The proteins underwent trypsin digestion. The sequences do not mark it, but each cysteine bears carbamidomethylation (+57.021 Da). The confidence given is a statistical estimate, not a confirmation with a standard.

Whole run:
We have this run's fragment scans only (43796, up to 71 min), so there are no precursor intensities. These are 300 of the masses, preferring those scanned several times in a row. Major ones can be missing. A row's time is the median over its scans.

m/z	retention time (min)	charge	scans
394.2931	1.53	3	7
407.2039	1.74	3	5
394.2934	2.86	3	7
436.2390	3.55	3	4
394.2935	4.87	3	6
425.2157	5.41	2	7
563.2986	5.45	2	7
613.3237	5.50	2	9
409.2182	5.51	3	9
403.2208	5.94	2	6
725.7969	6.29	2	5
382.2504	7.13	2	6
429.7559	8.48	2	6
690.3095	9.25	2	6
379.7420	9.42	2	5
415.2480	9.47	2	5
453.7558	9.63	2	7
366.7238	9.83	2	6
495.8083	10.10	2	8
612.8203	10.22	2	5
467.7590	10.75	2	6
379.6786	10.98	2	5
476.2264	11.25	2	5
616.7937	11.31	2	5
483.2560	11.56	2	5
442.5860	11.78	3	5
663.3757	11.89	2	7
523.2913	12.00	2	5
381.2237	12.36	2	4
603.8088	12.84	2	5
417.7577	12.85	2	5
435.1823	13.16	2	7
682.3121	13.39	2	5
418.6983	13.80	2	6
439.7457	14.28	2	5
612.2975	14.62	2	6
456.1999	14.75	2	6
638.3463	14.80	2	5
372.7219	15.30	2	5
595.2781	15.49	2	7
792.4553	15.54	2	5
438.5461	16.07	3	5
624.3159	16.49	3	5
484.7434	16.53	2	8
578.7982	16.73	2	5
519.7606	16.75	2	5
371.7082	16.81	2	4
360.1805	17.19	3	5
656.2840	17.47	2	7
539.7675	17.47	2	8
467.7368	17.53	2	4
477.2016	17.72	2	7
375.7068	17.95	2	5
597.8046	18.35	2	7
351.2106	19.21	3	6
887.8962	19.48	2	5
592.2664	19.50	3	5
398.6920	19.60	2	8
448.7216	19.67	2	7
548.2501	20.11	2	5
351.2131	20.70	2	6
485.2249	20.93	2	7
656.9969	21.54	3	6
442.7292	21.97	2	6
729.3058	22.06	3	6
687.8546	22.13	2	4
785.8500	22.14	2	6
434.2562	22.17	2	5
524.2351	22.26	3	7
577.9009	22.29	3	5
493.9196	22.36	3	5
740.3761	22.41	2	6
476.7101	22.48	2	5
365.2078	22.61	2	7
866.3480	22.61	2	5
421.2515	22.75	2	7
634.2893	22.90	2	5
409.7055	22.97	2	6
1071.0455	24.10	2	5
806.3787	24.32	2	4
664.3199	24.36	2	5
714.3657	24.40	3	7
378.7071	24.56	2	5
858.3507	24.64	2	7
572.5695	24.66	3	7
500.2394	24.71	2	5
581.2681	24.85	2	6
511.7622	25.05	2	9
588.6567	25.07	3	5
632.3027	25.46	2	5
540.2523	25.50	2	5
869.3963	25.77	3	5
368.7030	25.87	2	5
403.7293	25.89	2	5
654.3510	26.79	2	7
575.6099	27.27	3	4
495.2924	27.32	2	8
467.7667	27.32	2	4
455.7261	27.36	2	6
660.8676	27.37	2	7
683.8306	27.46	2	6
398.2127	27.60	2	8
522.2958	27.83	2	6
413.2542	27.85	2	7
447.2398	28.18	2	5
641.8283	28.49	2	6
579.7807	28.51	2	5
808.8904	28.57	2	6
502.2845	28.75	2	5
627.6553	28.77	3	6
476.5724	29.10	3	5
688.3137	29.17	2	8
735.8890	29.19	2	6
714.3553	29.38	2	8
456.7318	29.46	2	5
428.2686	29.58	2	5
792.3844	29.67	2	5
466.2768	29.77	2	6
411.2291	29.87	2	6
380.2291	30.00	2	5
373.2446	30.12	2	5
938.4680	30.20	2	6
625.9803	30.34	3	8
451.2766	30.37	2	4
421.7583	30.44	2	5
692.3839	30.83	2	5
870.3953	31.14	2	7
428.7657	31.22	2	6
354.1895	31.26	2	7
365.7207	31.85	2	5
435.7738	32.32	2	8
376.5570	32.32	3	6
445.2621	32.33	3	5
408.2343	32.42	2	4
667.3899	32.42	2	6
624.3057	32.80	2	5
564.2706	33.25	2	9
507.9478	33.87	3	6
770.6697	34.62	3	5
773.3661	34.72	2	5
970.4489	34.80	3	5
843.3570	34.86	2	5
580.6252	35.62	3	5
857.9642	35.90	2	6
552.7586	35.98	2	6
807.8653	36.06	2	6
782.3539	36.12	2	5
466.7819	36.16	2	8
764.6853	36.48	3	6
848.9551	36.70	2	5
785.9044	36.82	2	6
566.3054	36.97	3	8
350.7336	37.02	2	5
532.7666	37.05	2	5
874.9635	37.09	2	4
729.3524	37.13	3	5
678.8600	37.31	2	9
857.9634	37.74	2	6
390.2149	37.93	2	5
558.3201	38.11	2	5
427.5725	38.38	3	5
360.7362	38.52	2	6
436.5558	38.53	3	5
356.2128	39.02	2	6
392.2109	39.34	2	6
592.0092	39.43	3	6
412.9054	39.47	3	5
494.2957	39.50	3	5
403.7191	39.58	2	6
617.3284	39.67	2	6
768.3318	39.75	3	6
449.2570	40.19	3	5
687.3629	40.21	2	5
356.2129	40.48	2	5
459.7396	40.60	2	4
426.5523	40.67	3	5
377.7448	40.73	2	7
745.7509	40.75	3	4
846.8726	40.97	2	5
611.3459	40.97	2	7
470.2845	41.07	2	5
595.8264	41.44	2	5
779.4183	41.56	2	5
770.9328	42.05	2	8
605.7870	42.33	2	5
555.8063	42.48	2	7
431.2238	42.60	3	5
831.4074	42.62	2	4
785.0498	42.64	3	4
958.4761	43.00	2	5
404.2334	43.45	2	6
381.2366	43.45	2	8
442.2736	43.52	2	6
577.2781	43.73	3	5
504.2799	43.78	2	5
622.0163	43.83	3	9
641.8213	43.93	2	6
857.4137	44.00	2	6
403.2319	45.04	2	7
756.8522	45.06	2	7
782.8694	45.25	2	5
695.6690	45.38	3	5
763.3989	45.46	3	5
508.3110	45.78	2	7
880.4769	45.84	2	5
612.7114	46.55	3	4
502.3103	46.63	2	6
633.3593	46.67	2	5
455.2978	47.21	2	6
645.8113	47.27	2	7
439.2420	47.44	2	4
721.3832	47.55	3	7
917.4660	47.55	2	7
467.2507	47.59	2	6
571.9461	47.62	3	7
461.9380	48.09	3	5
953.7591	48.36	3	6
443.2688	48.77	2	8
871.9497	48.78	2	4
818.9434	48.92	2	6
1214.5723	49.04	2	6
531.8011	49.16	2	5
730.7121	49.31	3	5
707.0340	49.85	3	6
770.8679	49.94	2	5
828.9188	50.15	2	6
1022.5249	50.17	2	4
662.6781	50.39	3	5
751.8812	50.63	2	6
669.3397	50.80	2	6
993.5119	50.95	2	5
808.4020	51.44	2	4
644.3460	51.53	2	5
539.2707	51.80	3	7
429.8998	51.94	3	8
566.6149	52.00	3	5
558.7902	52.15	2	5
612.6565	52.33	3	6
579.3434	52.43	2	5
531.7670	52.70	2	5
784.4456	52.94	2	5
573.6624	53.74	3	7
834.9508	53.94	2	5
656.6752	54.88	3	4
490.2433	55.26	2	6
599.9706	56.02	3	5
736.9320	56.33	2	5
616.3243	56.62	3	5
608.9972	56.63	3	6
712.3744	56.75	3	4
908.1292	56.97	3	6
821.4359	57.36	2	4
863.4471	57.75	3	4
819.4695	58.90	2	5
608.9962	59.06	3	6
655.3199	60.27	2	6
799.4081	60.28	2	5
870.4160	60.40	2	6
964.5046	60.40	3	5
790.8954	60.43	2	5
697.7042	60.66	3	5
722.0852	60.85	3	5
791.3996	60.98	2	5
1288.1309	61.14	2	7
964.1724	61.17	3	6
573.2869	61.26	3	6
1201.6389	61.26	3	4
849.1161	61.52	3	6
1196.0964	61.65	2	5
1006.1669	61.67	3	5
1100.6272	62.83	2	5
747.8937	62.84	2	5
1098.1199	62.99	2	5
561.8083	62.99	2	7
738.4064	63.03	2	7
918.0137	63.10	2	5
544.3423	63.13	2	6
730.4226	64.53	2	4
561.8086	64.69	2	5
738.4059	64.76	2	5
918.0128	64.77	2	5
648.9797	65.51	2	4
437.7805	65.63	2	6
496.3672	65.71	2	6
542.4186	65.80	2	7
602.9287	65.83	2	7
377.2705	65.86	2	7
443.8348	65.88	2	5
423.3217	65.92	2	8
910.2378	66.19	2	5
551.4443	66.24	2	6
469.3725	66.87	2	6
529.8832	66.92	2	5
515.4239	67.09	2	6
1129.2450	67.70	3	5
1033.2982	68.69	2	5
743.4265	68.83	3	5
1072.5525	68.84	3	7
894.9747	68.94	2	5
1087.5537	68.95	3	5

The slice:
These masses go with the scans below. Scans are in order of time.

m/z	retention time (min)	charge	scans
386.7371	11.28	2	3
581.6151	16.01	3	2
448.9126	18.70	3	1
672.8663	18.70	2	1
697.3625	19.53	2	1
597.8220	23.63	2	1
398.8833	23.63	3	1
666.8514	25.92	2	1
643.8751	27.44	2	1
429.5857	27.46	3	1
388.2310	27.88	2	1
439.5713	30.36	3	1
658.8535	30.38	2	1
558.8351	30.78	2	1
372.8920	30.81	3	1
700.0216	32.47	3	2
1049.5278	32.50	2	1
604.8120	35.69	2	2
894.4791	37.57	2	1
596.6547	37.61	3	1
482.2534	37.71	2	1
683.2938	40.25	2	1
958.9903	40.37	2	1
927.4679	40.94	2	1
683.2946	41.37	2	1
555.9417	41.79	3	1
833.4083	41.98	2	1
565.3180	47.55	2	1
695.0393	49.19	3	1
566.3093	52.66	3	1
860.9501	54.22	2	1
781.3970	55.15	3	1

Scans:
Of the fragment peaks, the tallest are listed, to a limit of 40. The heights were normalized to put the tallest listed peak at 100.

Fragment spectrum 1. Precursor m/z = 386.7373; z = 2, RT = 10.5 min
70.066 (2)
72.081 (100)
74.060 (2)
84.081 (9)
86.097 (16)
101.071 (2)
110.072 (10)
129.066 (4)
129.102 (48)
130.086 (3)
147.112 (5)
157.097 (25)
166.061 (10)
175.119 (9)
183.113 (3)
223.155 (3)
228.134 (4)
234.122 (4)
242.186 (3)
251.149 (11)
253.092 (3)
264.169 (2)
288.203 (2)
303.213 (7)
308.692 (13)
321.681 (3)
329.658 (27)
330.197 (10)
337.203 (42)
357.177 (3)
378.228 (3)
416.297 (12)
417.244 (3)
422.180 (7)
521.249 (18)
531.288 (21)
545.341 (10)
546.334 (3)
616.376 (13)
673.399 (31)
Suggested sequence: VGAELRK (prob. 99%)
Labelled peaks:
72.08: imm V
129.10: a2
337.20: y6++
673.40: y6
157.10: b2
86.10: imm L/I
616.38: y5
308.69: y5++
416.30: y3
545.34: y4
84.08: imm K-NH3
303.21: y2
147.11: y1
129.07: int GA
228.13: b3
357.18: b4
130.09: y1-NH3
378.23: precursor-NH3++
264.17: y4-H2O++
101.07: int GA-CO

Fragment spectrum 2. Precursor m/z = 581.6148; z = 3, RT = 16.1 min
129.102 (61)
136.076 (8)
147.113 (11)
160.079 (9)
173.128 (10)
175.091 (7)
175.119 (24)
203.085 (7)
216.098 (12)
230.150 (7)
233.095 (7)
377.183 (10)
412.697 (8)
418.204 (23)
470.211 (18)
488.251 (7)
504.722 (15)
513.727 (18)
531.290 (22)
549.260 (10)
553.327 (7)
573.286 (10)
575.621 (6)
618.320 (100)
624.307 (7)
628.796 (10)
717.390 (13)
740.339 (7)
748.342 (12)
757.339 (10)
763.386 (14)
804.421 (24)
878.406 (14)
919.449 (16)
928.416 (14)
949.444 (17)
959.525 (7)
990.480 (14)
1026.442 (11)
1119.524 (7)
Suggested sequence: TKEQHEADSVSLQDR (prob. 99%)
Labelled peaks:
618.32: y5
175.12: y1
804.42: y7
418.20: y3
531.29: y4
513.73: b9++
470.21: b8++
919.45: y8
504.72: b9-H2O++
990.48: y9
717.39: y6
748.34: y13-H2O++
1026.44: b9
628.80: y11++
377.18: b6++
757.34: y13++
412.70: b7++
230.15: b2
624.31: b5
1119.52: y10

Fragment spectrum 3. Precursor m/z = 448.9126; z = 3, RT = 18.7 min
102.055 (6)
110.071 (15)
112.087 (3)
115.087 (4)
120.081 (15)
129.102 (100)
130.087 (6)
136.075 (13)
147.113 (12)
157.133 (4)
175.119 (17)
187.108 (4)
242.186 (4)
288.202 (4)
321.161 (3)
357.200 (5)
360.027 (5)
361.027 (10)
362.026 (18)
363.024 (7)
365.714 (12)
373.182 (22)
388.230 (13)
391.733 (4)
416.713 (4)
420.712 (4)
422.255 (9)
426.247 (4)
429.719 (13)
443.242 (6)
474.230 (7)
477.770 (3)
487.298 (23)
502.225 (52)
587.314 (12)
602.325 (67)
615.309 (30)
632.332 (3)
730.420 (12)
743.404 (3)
Suggested sequence: RTDELKDVNVR (prob. 99%)
Labelled peaks:
602.33: y5
502.23: b4
615.31: b5
487.30: y4
373.18: b3
175.12: y1
388.23: y3
429.72: b7++
587.31: a5
730.42: y6
365.71: y6++
422.26: y7++
474.23: a4
102.06: imm E
357.20: y6-NH3++
420.71: b7-H2O++
242.19: int LK
477.77: y8-H2O++
112.09: imm R-NH3
743.40: b6

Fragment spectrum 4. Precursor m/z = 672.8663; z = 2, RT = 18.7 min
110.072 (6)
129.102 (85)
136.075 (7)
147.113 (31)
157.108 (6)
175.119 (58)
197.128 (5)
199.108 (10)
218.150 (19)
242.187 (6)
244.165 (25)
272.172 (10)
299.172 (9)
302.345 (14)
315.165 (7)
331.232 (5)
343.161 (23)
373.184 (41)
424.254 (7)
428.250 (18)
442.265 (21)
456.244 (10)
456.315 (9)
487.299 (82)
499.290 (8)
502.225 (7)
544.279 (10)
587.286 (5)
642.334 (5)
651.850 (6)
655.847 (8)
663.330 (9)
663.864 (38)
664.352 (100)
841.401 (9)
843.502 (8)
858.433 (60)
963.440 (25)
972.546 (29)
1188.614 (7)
The same neutral mass as scan 3, at another charge and at about the same time. Recurring here: that scan's b3, b4, y1 and y4.
Suggested sequence: RTDELKDVNVR (prob. 98%)
Labelled peaks:
664.35: precursor-NH3++
487.30: y4
858.43: b7
175.12: y1
373.18: b3
663.86: precursor-H2O++
972.55: y8
841.40: b7-NH3
843.50: y7
502.23: b4
1188.61: y10
157.11: y1-H2O
242.19: int LK

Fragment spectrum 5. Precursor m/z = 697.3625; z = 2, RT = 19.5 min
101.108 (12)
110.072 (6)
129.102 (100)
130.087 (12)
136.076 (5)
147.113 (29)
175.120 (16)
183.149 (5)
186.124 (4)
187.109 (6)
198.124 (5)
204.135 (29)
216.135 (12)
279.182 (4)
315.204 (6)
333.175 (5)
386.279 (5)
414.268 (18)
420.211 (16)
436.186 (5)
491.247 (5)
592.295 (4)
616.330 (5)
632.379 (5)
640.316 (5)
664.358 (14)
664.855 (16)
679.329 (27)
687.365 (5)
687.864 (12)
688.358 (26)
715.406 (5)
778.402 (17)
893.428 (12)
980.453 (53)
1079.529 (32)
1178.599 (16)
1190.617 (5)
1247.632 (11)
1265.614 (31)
Suggested sequence: KSVVSDVSTASEGK (prob. 99%)
Labelled peaks:
129.10: y1-H2O
980.45: y10
1079.53: y11
1265.61: y13
147.11: y1
204.14: y2
679.33: y7
688.36: precursor-H2O++
414.27: b4
778.40: y8
420.21: y4
1178.60: y12
216.14: b2
130.09: y1-NH3
101.11: a1
893.43: y9
1247.63: b13
315.20: b3
187.11: y2-NH3
198.12: b2-H2O
333.18: y3
386.28: a4
715.41: b7
616.33: b6
491.25: y5
186.12: y2-H2O
592.30: y6

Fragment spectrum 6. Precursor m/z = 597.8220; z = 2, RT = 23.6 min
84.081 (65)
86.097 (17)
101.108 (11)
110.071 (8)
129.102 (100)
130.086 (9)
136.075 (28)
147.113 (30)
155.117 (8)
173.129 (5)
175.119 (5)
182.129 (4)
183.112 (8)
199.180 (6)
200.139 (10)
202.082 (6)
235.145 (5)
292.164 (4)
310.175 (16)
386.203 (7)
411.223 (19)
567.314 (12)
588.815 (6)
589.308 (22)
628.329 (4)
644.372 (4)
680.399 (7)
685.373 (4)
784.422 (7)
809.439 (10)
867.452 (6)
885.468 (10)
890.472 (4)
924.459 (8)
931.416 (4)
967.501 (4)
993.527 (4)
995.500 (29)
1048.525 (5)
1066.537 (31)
Suggested sequence: KAADELGVTYK (prob. 99%)
Labelled peaks:
129.10: y1-H2O
84.08: imm K-NH3
1066.54: y10
147.11: y1
995.50: y9
136.08: imm Y
589.31: precursor-NH3++
411.22: y3
86.10: imm L/I
310.18: y2
567.31: y5
101.11: a1
200.14: b2
885.47: b9
809.44: y7
130.09: y1-NH3
183.11: b2-NH3
924.46: y8
386.20: b4
784.42: b8
680.40: y6
867.45: b9-H2O
588.82: precursor-H2O++
1048.53: b10
182.13: b2-H2O
628.33: b6
292.16: y2-H2O

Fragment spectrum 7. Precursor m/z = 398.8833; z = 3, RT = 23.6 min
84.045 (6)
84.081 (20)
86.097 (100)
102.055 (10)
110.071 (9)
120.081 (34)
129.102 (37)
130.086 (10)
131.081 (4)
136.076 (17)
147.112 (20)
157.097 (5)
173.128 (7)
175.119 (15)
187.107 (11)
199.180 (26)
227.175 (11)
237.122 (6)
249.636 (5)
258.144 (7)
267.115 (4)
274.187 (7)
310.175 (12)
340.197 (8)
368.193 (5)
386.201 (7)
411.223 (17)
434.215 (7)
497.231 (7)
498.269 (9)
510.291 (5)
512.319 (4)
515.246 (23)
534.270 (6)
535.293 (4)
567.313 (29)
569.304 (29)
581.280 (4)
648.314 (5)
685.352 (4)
Same neutral mass as scan 6, in a different charge state and at about the same time. Shared peaks include that scan's b4, y1, y2, y3 and y5.
Suggested sequence: KAADELGVTYK (prob. 99%)
Labelled peaks:
86.10: imm L/I
129.10: y1-H2O
567.31: y5
515.25: b5
84.08: imm K-NH3
147.11: y1
136.08: imm Y
411.22: y3
310.18: y2
102.06: imm E
130.09: y1-NH3
386.20: b4
497.23: b5-H2O
258.14: int GVT
84.05: imm E-H2O
368.19: b4-H2O
157.10: int GV
510.29: y4
685.35: b7

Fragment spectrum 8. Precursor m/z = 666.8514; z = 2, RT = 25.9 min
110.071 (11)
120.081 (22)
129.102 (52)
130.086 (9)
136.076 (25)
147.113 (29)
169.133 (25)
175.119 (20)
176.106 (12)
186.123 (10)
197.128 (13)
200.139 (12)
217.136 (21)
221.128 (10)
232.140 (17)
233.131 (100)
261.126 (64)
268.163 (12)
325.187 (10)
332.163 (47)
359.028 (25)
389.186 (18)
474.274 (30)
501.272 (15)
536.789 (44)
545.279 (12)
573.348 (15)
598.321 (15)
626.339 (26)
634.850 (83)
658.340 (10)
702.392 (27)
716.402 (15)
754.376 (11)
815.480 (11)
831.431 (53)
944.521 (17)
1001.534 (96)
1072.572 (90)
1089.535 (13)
Suggested sequence: M[Oxidation]LAGLEEVNKGR (prob. 99%)
Labelled peaks:
233.13: a2
1001.53: y9
1072.57: y10
634.85: precursor-CH4SO++
261.13: b2
831.43: y7
332.16: b3
536.79: y10++
474.27: y4
702.39: y6
175.12: y1
389.19: b4
944.52: y8
232.14: y2
573.35: y5
501.27: y9++
197.13: b2-CH4SO
268.16: b3-CH4SO
186.12: int KG
658.34: precursor-NH3++
325.19: b4-CH4SO

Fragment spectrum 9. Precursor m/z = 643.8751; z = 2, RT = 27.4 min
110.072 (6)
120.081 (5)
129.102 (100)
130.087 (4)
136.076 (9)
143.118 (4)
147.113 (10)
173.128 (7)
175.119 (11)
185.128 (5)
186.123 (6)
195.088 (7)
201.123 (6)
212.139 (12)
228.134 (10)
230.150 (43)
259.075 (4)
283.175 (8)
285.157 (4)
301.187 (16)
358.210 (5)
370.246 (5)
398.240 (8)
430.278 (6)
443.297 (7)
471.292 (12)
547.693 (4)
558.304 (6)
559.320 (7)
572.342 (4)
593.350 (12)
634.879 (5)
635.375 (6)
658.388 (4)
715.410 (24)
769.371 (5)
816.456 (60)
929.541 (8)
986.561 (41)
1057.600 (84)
Suggested sequence: TKAGITGVEIAAR (prob. 99%)
Labelled peaks:
1057.60: y11
816.46: y8
230.15: b2
986.56: y10
715.41: y7
301.19: b3
471.29: b5
593.35: y12++
212.14: b2-H2O
175.12: y1
929.54: y9
283.18: b3-H2O
443.30: a5
559.32: y5
430.28: y4
370.25: int KAGI
358.21: b4
185.13: int IA
572.34: b6
658.39: y6

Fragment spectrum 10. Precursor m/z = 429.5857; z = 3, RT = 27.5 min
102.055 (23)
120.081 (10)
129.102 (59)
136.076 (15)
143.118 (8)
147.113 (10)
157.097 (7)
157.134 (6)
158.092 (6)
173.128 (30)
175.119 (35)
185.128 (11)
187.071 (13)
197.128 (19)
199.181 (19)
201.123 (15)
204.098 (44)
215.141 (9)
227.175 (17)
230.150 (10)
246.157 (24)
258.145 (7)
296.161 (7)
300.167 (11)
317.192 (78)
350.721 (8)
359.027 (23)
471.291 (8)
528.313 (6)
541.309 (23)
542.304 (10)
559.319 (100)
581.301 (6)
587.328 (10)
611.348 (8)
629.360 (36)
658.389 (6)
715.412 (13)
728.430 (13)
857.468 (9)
The same neutral mass as scan 9, at another charge and at about the same time. Shared peaks include scan 9's b2, b5, y1, y5, y6 and y7.
Suggested sequence: TKAGITGVEIAAR (prob. 98%)
Labelled peaks:
559.32: y5
317.19: y3
129.10: int GV-CO
629.36: b7
175.12: y1
246.16: y2
102.06: imm E
541.31: y5-H2O
197.13: int IT-H2O
715.41: y7
728.43: b8
300.17: y3-NH3
185.13: int IA
230.15: b2
215.14: int IT
857.47: b9
471.29: b5
611.35: b7-H2O
258.15: int TGV
157.10: int GV
157.13: int IA-CO
658.39: y6
158.09: y1-NH3

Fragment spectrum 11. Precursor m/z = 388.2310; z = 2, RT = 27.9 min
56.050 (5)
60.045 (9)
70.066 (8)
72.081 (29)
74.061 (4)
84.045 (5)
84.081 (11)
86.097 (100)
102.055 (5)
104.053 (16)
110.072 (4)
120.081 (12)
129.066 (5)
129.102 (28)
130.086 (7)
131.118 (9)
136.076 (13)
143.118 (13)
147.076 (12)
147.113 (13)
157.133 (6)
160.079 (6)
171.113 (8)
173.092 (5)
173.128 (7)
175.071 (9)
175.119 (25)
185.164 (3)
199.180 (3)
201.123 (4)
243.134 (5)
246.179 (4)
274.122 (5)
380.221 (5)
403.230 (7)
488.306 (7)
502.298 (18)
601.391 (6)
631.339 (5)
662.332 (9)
Suggested sequence: SSIELVK (prob. 60%)
Labelled peaks:
86.10: imm L/I
72.08: imm V
129.10: y1-H2O
147.11: y1
147.08: a2
84.08: imm K-NH3
60.05: a1
175.07: b2
488.31: y4
130.09: y1-NH3
173.13: int SI-CO
601.39: y5
102.06: imm E
84.05: imm E-H2O
243.13: int IE
201.12: int SI
246.18: y2

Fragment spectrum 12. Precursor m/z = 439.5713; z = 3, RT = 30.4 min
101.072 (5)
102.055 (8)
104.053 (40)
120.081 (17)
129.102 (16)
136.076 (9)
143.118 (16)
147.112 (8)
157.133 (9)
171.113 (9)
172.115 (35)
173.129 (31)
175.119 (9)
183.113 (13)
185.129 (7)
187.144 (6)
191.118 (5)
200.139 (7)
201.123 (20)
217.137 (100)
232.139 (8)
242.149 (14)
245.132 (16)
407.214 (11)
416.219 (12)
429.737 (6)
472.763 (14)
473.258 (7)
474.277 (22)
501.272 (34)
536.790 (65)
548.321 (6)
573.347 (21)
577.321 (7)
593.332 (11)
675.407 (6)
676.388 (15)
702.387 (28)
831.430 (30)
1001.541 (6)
Compared with scan 8, this peptide measures about 16.00 Da lighter. Shared peaks include scan 8's y2, y4, y5, y6, y7, y9, y9++ and y10++. Shifted by that mass: that scan's b2 to 245.13.
Suggested sequence: MLAGLEEVNKGR (prob. 99%)
Labelled peaks:
217.14: a2
536.79: y10++
104.05: imm M
501.27: y9++
831.43: y7
702.39: y6
474.28: y4
573.35: y5
245.13: b2
143.12: int GL-CO
242.15: int LAG
472.76: y8++
416.22: y7++
593.33: y11++
407.21: y7-H2O++
157.13: int LA-CO
175.12: y1
171.11: int GL
232.14: y2
102.06: imm E
185.13: int LA
1001.54: y9

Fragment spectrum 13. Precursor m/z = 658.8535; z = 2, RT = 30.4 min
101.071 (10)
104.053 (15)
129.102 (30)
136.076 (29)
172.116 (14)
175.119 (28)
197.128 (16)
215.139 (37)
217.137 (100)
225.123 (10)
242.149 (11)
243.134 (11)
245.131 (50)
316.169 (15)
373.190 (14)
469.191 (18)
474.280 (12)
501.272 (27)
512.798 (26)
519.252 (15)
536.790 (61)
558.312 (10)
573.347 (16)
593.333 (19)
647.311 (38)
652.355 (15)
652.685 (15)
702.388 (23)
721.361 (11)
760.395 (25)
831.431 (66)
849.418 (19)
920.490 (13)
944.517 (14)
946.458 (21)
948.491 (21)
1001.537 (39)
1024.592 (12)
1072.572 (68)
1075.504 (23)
Same neutral mass as scan 12, at another charge and at about the same time. Shared peaks include scan 12's y4, y5, y6, y7, y9, y9++, y10++ and y11++.
Suggested sequence: MLAGLEEVNKGR (prob. 99%)
Labelled peaks:
217.14: a2
1072.57: y10
831.43: y7
536.79: y10++
245.13: b2
1001.54: y9
215.14: int LE-CO
175.12: y1
501.27: y9++
702.39: y6
593.33: y11++
573.35: y5
104.05: imm M
316.17: b3
944.52: y8
373.19: b4
474.28: y4
242.15: int LAG
243.13: int LE
225.12: int LE-H2O

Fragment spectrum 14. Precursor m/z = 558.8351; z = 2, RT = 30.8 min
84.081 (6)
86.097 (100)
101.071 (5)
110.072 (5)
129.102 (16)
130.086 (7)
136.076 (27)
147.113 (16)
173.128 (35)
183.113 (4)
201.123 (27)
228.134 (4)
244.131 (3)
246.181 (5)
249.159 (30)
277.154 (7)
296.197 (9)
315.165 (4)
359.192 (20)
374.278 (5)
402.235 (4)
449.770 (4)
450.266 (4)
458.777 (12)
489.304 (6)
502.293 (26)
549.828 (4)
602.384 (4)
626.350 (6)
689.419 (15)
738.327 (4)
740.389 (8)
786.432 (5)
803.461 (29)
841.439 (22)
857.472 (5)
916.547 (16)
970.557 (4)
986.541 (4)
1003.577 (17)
Suggested sequence: ISLNSIDKVK (prob. 99%)
Labelled peaks:
86.10: imm L/I
173.13: a2
803.46: y7
201.12: b2
502.29: y9++
1003.58: y9
916.55: y8
129.10: y1-H2O
147.11: y1
689.42: y6
458.78: y8++
296.20: b3-H2O
130.09: y1-NH3
84.08: imm K-NH3
489.30: y4
246.18: y2
374.28: y3
786.43: y7-NH3
602.38: y5
402.24: y7++
315.17: int SLN
228.13: int LN
183.11: b2-H2O
449.77: y8-H2O++
549.83: precursor-H2O++
450.27: y8-NH3++
970.56: b9
244.13: int DK

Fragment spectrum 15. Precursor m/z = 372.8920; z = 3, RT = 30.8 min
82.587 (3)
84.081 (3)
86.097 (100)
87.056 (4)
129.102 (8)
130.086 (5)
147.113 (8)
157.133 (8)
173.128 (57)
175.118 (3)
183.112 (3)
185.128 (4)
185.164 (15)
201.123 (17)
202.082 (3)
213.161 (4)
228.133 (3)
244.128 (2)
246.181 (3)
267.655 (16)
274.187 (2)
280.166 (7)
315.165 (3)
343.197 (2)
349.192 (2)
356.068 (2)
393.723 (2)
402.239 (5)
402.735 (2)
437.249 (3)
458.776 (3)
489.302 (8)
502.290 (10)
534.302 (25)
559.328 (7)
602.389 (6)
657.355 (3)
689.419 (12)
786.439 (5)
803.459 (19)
Same neutral mass as scan 14, at another charge and at about the same time. Shared peaks include that scan's y2, y4, y5, y6, y7, y7++, y8++ and y9++.
Suggested sequence: ISLNSIDKVK (prob. 99%)
Labelled peaks:
86.10: imm L/I
173.13: a2
803.46: y7
201.12: b2
689.42: y6
502.29: y9++
489.30: y4
129.10: y1-H2O
147.11: y1
602.39: y5
786.44: y7-NH3
402.24: y7++
130.09: y1-NH3
87.06: imm N
84.08: imm K-NH3
458.78: y8++
315.17: int SLN
246.18: y2
202.08: int NS
228.13: int LN
183.11: b2-H2O
244.13: int DK
343.20: int DKV
393.72: y7-NH3++

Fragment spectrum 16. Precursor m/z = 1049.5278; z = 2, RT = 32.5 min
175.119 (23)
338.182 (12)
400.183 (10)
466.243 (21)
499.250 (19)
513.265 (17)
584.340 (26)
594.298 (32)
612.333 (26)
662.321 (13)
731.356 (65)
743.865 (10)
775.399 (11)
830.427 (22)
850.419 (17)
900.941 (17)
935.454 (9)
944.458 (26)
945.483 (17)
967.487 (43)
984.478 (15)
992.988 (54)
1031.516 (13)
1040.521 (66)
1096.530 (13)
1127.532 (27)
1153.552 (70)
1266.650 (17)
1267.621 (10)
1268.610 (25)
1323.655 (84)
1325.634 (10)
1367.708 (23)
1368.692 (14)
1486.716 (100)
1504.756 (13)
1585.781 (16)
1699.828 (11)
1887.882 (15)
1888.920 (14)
Suggested sequence: LPSTNVYGLGEHVHQQYR (prob. 99%)
Labelled peaks:
1486.72: y12
1323.66: y11
1153.55: y9
1040.52: precursor-H2O++
731.36: y5
992.99: y17++
967.49: y7
594.30: y4
944.46: y16++
612.33: b6
584.34: a6
1268.61: b12
175.12: y1
1367.71: b13
830.43: y6
466.24: y3
499.25: int PSTNV
900.94: y15++
850.42: y14++
1266.65: y10
513.27: b5
1585.78: y13
984.48: y17-NH3++
1096.53: y8
1504.76: b14
338.18: y2
1699.83: y14
775.40: b7
400.18: int PSTN
743.87: y12++
935.45: y16-H2O++

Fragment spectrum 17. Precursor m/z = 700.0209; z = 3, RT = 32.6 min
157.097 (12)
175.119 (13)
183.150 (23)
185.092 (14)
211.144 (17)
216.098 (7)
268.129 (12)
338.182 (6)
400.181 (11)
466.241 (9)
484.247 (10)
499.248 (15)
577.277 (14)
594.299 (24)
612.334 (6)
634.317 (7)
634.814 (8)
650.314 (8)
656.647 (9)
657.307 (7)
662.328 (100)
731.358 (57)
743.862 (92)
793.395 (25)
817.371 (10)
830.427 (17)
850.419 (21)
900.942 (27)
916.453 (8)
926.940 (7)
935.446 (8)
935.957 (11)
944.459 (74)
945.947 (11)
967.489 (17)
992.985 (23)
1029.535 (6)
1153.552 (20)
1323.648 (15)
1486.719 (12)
The same neutral mass as scan 16, at another charge and at about the same time. The peaks in common include scan 16's y9, y11, y12, y12++, y14++, y15++, y16++ and y17++.
Suggested sequence: LPSTNVYGLGEHVHQQYR (prob. 99%)
Labelled peaks:
662.33: y11++
743.86: y12++
944.46: y16++
731.36: y5
900.94: y15++
793.40: y13++
594.30: y4
992.99: y17++
183.15: a2
850.42: y14++
1153.55: y9
830.43: y6
967.49: y7
211.14: b2
499.25: int PSTNV
1323.65: y11
577.28: y9++
185.09: int PS
175.12: y1
157.10: int PS-CO
1486.72: y12
400.18: int PSTN
484.25: y7++
466.24: y3
935.45: y16-H2O++
634.81: b12++
216.10: int TN
612.33: b6
338.18: y2

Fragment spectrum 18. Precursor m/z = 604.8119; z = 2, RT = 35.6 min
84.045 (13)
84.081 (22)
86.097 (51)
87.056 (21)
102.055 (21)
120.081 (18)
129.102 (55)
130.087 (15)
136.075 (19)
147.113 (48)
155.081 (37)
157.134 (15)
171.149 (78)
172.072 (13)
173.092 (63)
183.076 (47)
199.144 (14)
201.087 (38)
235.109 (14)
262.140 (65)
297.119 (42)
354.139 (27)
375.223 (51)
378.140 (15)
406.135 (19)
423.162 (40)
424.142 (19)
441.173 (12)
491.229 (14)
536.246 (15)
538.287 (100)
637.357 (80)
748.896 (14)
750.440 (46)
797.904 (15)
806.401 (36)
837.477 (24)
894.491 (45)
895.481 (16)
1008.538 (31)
Suggested sequence: EANGSIVYLDK (prob. 99%)
Labelled peaks:
538.29: y4
637.36: y5
262.14: y2
173.09: a2
129.10: y1-H2O
86.10: imm L/I
375.22: y3
147.11: y1
183.08: b2-H2O
750.44: y6
894.49: y8
297.12: b3-H2O
201.09: b2
1008.54: y9
354.14: b4-H2O
837.48: y7
84.08: imm K-NH3
102.06: a1
87.06: imm N
136.08: imm Y
130.09: y1-NH3
172.07: int NG
84.05: imm E-H2O
441.17: b5-H2O

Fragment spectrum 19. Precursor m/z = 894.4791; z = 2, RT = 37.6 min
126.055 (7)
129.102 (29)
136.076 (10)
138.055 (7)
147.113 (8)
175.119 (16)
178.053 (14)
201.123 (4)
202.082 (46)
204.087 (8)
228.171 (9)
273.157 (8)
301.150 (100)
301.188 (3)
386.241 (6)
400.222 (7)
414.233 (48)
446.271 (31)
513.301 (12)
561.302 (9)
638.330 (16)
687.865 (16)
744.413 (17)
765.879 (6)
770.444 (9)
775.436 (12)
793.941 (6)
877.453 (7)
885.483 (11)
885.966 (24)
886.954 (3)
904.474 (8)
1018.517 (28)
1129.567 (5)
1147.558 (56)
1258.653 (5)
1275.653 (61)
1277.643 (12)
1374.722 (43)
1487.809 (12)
Suggested sequence: SNVIVKENETLDSALR (prob. 99%)
Labelled peaks:
301.15: b3
1275.65: y11
1147.56: y10
414.23: b4
202.08: b2
1374.72: y12
446.27: y4
1018.52: y9
885.97: precursor-NH3++
744.41: y13++
175.12: y1
638.33: y11++
687.87: y12++
513.30: b5
1487.81: y13
775.44: y7
561.30: y5
770.44: b7
228.17: int VK
904.47: y8
273.16: a3
386.24: a4
793.94: y14++

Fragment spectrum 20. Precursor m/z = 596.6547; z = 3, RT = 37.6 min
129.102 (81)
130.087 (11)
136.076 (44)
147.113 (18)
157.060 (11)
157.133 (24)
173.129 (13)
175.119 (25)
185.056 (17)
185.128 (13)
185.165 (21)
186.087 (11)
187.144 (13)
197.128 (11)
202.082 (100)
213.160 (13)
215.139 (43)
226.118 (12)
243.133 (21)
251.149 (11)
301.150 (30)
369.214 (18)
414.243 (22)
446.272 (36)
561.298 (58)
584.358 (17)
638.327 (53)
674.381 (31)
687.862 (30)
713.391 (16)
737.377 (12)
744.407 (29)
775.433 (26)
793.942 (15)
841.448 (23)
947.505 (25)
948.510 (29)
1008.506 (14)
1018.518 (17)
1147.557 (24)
The same neutral mass as scan 19, at another charge and at about the same time. Shared peaks include scan 19's y5, y7, y9, y10, y11++, y12++, y13++ and y14++.
Suggested sequence: SNVIVKENETLDSALR (prob. 99%)
Labelled peaks:
202.08: b2
561.30: y5
638.33: y11++
215.14: int TL
446.27: y4
674.38: y6
687.86: y12++
301.15: b3
744.41: y13++
775.43: y7
175.12: y1
157.13: int AL-CO
1147.56: y10
185.17: int VI-CO
185.06: b2-NH3
1018.52: y9
793.94: y14++
213.16: int VI
185.13: int AL
187.14: int TL-CO
197.13: int TL-H2O

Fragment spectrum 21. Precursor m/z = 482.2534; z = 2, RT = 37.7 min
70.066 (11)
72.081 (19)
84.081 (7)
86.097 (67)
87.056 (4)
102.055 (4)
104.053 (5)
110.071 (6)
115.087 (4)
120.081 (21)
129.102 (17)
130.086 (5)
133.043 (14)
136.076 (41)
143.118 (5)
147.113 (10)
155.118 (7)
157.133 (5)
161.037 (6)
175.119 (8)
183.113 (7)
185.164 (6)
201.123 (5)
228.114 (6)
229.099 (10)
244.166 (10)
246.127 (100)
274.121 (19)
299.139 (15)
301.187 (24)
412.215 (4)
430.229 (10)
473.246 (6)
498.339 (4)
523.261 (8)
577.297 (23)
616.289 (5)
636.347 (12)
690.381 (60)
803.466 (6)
Suggested sequence: CIIFEGPK (prob. 99%)
Labelled peaks:
246.13: a2
86.10: imm L/I
690.38: y6
301.19: y3
577.30: y5
120.08: imm F
274.12: b2
129.10: y1-H2O
133.04: a1
70.07: imm P
430.23: y4
147.11: y1
244.17: y2
84.08: imm K-NH3
803.47: y7
473.25: precursor-H2O++
130.09: y1-NH3
412.22: y4-H2O
102.06: imm E

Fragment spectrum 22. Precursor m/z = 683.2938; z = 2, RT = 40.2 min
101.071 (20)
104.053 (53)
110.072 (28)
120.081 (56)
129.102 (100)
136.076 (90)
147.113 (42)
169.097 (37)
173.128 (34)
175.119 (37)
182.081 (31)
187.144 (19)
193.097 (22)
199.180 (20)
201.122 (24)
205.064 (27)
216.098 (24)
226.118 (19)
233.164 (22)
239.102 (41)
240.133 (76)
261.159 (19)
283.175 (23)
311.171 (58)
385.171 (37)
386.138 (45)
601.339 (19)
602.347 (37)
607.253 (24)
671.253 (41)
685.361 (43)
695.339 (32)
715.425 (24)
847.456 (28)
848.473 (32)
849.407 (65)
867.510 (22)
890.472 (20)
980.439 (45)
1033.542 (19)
Suggested sequence: APAAPATDPGMM[Oxidation]GY (prob. 98%)
Labelled peaks:
136.08: imm Y
240.13: b3
849.41: b10
311.17: b4
104.05: imm M
386.14: y3
671.25: y6
239.10: y2
169.10: b2
385.17: int PATD
695.34: b8
182.08: y1
205.06: int M[Oxidation]G
607.25: y6-CH4SO
283.18: a4

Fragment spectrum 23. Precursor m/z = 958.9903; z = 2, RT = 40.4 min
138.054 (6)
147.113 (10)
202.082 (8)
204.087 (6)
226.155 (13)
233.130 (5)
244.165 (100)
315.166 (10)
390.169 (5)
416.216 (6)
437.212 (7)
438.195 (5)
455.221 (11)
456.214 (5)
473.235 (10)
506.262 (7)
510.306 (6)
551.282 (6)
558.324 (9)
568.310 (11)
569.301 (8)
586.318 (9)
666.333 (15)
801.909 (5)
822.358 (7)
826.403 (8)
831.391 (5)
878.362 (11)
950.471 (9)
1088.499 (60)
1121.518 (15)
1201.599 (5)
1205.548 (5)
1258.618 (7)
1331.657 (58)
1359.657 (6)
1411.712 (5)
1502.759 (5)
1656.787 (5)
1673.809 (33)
Suggested sequence: NSLTGLPIGGGKGGSN[Deamidated]FDPK (prob. 95%)
Labelled peaks:
244.17: y2
1331.66: y14
1673.81: b18
666.33: y14++
1121.52: y12
226.16: y2-H2O
455.22: b5-H2O
568.31: b6-H2O
473.24: b5
315.17: b3
147.11: y1
558.32: a6
586.32: b6
202.08: b2
506.26: y4
822.36: y8
416.22: b4
510.31: int PIGGGK
1656.79: b18-NH3
1411.71: b16
801.91: y17++

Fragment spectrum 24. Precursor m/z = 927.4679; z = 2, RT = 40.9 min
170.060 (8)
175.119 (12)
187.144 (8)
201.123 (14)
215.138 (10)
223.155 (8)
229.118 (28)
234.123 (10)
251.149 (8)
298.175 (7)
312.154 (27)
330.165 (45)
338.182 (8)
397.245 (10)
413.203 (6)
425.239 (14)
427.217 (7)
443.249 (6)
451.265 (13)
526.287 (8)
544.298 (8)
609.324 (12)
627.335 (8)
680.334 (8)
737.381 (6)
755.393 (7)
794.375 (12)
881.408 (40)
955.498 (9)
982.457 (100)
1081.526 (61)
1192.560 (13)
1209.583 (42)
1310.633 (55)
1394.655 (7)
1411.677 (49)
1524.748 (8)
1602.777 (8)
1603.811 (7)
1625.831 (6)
Suggested sequence: HIGQFTDVPAGDINVGGR as its M+1 isotope (prob. 30%); alternatively TIVERLCNSVFSMAAR (prob. 5%)
Different peptides fit this precursor.
Labelled peaks under the best match:
881.41: b8-NH3
175.12: y1
955.50: y10
1602.78: y16
223.16: a2
251.15: b2
1603.81: b16-H2O

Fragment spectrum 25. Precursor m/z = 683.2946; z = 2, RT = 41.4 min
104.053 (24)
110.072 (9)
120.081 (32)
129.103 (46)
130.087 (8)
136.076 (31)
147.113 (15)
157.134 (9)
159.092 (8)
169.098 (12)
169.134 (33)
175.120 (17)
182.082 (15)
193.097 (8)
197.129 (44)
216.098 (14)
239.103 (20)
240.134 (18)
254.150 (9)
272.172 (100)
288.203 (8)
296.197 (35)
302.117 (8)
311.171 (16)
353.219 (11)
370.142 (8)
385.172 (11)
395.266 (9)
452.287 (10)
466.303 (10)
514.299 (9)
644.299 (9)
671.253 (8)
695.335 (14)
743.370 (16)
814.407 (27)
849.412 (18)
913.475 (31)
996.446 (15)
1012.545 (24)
The same precursor as scan 22. A modification may sit on another residue here, which would move the fragments between the two sites. Recurring here: scan 22's b2, b3, b4, b8, b10, y1, y2 and y6.
Suggested sequence: APAAPATDPGM[Oxidation]MGY (prob. 98%)
Labelled peaks:
136.08: imm Y
104.05: imm M
239.10: y2
240.13: b3
849.41: b10
311.17: b4
996.45: b11
182.08: y1
695.34: b8
169.10: b2
385.17: int PATD
671.25: y6
302.12: int PGM[Oxidation]
370.14: y3
Likely co-fragmented peptide: GVPVVVAVEQDPR (2+, m/z 682.88): y1 175.12, b3 254.15, y2 272.17, b4 353.22, b5 452.29, y5 644.30, y6 743.37, y7 814.41, y8 913.48, y9 1012.55

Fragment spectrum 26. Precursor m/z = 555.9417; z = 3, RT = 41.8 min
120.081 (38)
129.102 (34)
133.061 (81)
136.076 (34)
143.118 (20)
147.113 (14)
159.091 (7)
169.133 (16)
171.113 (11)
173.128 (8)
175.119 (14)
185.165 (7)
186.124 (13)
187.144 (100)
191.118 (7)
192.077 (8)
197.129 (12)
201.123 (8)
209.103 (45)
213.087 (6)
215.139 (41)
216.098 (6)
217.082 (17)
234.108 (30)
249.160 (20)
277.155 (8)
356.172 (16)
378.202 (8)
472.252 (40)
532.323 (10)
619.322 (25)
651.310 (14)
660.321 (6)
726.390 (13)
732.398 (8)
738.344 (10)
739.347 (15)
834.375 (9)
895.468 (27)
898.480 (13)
Suggested sequence: AHFFDKETELTITN (prob. 90%)
Labelled peaks:
133.06: y1
209.10: b2
120.08: imm F
234.11: y2
217.08: y2-NH3
356.17: b3
651.31: b11-H2O++
216.10: y2-H2O
660.32: b11++
Likely co-fragmented peptide: TIYIFPNNK (2+, m/z 555.30): y1 147.11, b2 215.14, b3 378.20, y4 472.25, y5 619.32, y7 895.47

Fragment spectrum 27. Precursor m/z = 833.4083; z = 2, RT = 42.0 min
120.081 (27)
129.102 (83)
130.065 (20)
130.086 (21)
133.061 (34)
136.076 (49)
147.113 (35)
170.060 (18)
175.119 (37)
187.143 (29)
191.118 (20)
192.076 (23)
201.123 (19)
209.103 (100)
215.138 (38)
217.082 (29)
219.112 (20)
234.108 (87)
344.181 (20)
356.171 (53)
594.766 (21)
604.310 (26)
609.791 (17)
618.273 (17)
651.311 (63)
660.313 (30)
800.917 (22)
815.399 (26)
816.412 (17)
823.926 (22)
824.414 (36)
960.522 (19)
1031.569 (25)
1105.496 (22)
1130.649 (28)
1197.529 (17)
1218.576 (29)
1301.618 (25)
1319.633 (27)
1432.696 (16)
Same neutral mass as scan 26, at another charge and at about the same time. Recurring here: that scan's b2, b3, b11++, y1 and y2.
Suggested sequence: AHFFDKETELTITN (prob. 99%)
Labelled peaks:
209.10: b2
234.11: y2
651.31: b11-H2O++
356.17: b3
215.14: int LT
824.41: precursor-H2O++
133.06: y1
660.31: b11++
187.14: int LT-CO
1218.58: b10
217.08: y2-NH3
120.08: imm F
1319.63: b11
1301.62: b11-H2O
1105.50: b9
344.18: int TEL
609.79: b10++
618.27: b5
1432.70: b12

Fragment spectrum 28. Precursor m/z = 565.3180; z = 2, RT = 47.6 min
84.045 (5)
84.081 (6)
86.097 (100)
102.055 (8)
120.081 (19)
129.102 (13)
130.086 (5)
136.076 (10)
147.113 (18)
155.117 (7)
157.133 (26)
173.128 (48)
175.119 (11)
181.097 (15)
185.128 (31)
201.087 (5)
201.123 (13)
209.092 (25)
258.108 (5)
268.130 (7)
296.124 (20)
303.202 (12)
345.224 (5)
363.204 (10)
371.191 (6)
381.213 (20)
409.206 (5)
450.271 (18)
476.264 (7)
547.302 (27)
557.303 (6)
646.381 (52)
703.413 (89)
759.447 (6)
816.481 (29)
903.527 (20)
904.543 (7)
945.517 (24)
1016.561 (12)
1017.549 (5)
Suggested sequence: IAEGLVAMAVR (prob. 90%)
Labelled peaks:
86.10: imm L/I
185.13: b2
816.48: y8
547.30: y5
157.13: a2
945.52: y9
1016.56: y10
175.12: y1
102.06: imm E
476.26: y4
371.19: b4
759.45: y7
345.22: y3
84.05: imm E-H2O
258.11: int AEG
201.09: int AE
Likely co-fragmented peptide: EPSLGPVFGVK (2+, m/z 565.32): y1 147.11, y3 303.20, y4 450.27, y7 703.41, y9 903.53

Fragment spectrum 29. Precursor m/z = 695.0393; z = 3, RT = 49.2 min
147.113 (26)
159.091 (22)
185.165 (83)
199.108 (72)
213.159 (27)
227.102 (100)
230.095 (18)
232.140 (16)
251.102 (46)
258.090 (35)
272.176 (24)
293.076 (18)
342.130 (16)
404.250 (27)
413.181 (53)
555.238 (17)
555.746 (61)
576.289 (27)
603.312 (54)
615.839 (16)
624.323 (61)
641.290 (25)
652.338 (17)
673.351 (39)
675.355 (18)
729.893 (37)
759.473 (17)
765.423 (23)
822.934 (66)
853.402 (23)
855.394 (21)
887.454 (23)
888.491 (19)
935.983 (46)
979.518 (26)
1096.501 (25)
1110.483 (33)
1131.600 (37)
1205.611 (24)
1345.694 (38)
Suggested sequence: LVPEWIDVDQENLKGTVK (prob. 99%)
Labelled peaks:
185.17: a2
822.93: y14++
624.32: y16+++
413.18: int PEW
935.98: y16++
673.35: y12++
1345.69: y12
729.89: y13++
1131.60: y10
213.16: b2
404.25: y4
147.11: y1
641.29: int PEWID
887.45: y15++
159.09: imm W
759.47: y7
615.84: y11++

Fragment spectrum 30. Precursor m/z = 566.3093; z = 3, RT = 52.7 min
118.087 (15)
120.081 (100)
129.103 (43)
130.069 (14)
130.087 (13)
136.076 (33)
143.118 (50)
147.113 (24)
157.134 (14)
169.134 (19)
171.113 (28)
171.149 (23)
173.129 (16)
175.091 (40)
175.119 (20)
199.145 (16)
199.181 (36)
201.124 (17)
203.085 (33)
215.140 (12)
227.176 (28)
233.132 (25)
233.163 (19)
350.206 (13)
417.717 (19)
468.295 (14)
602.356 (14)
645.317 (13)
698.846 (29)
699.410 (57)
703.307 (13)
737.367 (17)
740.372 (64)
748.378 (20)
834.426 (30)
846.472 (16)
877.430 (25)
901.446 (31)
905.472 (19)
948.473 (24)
Suggested sequence: M[Oxidation]LLSFELFPPKTEK as its M+1 isotope (prob. 80%)
Labelled peaks:
120.08: imm F
699.41: y6
129.10: y1-H2O
233.13: a2
147.11: y1
737.37: b6
846.47: y7
130.07: y2-NH3++
602.36: y5
350.21: y6++
130.09: y1-NH3

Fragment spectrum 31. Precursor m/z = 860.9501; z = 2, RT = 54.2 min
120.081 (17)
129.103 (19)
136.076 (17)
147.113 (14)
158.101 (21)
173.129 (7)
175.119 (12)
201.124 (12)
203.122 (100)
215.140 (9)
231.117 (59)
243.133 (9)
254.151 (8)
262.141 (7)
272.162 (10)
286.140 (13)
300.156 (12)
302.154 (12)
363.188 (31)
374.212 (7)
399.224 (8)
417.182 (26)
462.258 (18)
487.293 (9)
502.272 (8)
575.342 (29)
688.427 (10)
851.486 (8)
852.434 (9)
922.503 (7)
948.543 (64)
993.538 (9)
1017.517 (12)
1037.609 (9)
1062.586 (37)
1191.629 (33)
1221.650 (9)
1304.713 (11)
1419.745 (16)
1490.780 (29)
Suggested sequence: MVADLENPYILVTDK (prob. 90%)
Labelled peaks:
203.12: a2
948.54: y8
231.12: b2
1062.59: y9
1191.63: y10
363.19: y3
1490.78: y13
575.34: y5
417.18: b4
129.10: y1-H2O
462.26: y4
136.08: imm Y
1419.75: y12
147.11: y1
286.14: int VAD
300.16: int ADL
201.12: int VT
302.15: b3
1304.71: y11
688.43: y6
487.29: int PYIL
852.43: precursor-NH3++
243.13: int LE
851.49: y7
399.22: int VADL
173.13: int VT-CO
262.14: y2
Likely co-fragmented peptide: LTGLLDLALEKDYVR (2+, m/z 859.99): y1 175.12, b2 215.14, b3 272.16, y7 922.50, y8 993.54, y10 1221.65

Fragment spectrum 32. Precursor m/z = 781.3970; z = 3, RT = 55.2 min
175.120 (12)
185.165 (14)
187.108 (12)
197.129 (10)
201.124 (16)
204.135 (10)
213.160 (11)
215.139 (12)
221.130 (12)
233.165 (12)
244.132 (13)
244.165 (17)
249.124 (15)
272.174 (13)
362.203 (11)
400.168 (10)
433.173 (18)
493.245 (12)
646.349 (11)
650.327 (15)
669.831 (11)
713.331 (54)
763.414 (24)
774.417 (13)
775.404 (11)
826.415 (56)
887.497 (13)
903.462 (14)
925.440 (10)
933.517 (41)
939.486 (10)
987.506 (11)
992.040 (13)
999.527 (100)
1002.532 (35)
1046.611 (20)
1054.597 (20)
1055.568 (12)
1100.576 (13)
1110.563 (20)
Suggested sequence: VGFDKVQIDPMGNILGYMGTGK as its M+2 isotope (prob. 99%)
Labelled peaks:
826.42: y8
713.33: y7
1002.53: b9
1110.56: y11
774.42: b7
887.50: b8
493.25: y5
187.11: y2-NH3
362.20: y4
646.35: b6
669.83: y13++
400.17: int PMGN
939.49: y9
204.14: y2

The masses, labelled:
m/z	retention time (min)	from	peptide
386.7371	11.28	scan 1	VGAELRK
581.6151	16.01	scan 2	TKEQHEADSVSLQDR
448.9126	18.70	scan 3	RTDELKDVNVR
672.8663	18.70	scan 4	RTDELKDVNVR
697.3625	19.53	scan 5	KSVVSDVSTASEGK
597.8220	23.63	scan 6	KAADELGVTYK
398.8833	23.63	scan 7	KAADELGVTYK
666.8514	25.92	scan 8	M[Oxidation]LAGLEEVNKGR
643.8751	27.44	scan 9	TKAGITGVEIAAR
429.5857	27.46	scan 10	TKAGITGVEIAAR
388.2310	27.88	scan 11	SSIELVK (uncertain)
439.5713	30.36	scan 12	MLAGLEEVNKGR
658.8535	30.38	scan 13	MLAGLEEVNKGR
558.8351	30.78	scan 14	ISLNSIDKVK
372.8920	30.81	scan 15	ISLNSIDKVK
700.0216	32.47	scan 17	LPSTNVYGLGEHVHQQYR
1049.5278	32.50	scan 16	LPSTNVYGLGEHVHQQYR
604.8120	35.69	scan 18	EANGSIVYLDK
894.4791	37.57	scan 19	SNVIVKENETLDSALR
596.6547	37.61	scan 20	SNVIVKENETLDSALR
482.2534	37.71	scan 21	CIIFEGPK
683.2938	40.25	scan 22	APAAPATDPGMM[Oxidation]GY
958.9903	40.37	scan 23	NSLTGLPIGGGKGGSN[Deamidated]FDPK
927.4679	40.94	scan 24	HIGQFTDVPAGDINVGGR as its M+1 isotope (only a guess)
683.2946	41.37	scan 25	APAAPATDPGM[Oxidation]MGY
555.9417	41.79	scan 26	AHFFDKETELTITN
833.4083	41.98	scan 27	AHFFDKETELTITN
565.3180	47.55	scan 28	IAEGLVAMAVR
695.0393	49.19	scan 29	LVPEWIDVDQENLKGTVK
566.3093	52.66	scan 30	M[Oxidation]LLSFELFPPKTEK as its M+1 isotope (uncertain)
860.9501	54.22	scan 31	MVADLENPYILVTDK
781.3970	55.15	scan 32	VGFDKVQIDPMGNILGYMGTGK as its M+2 isotope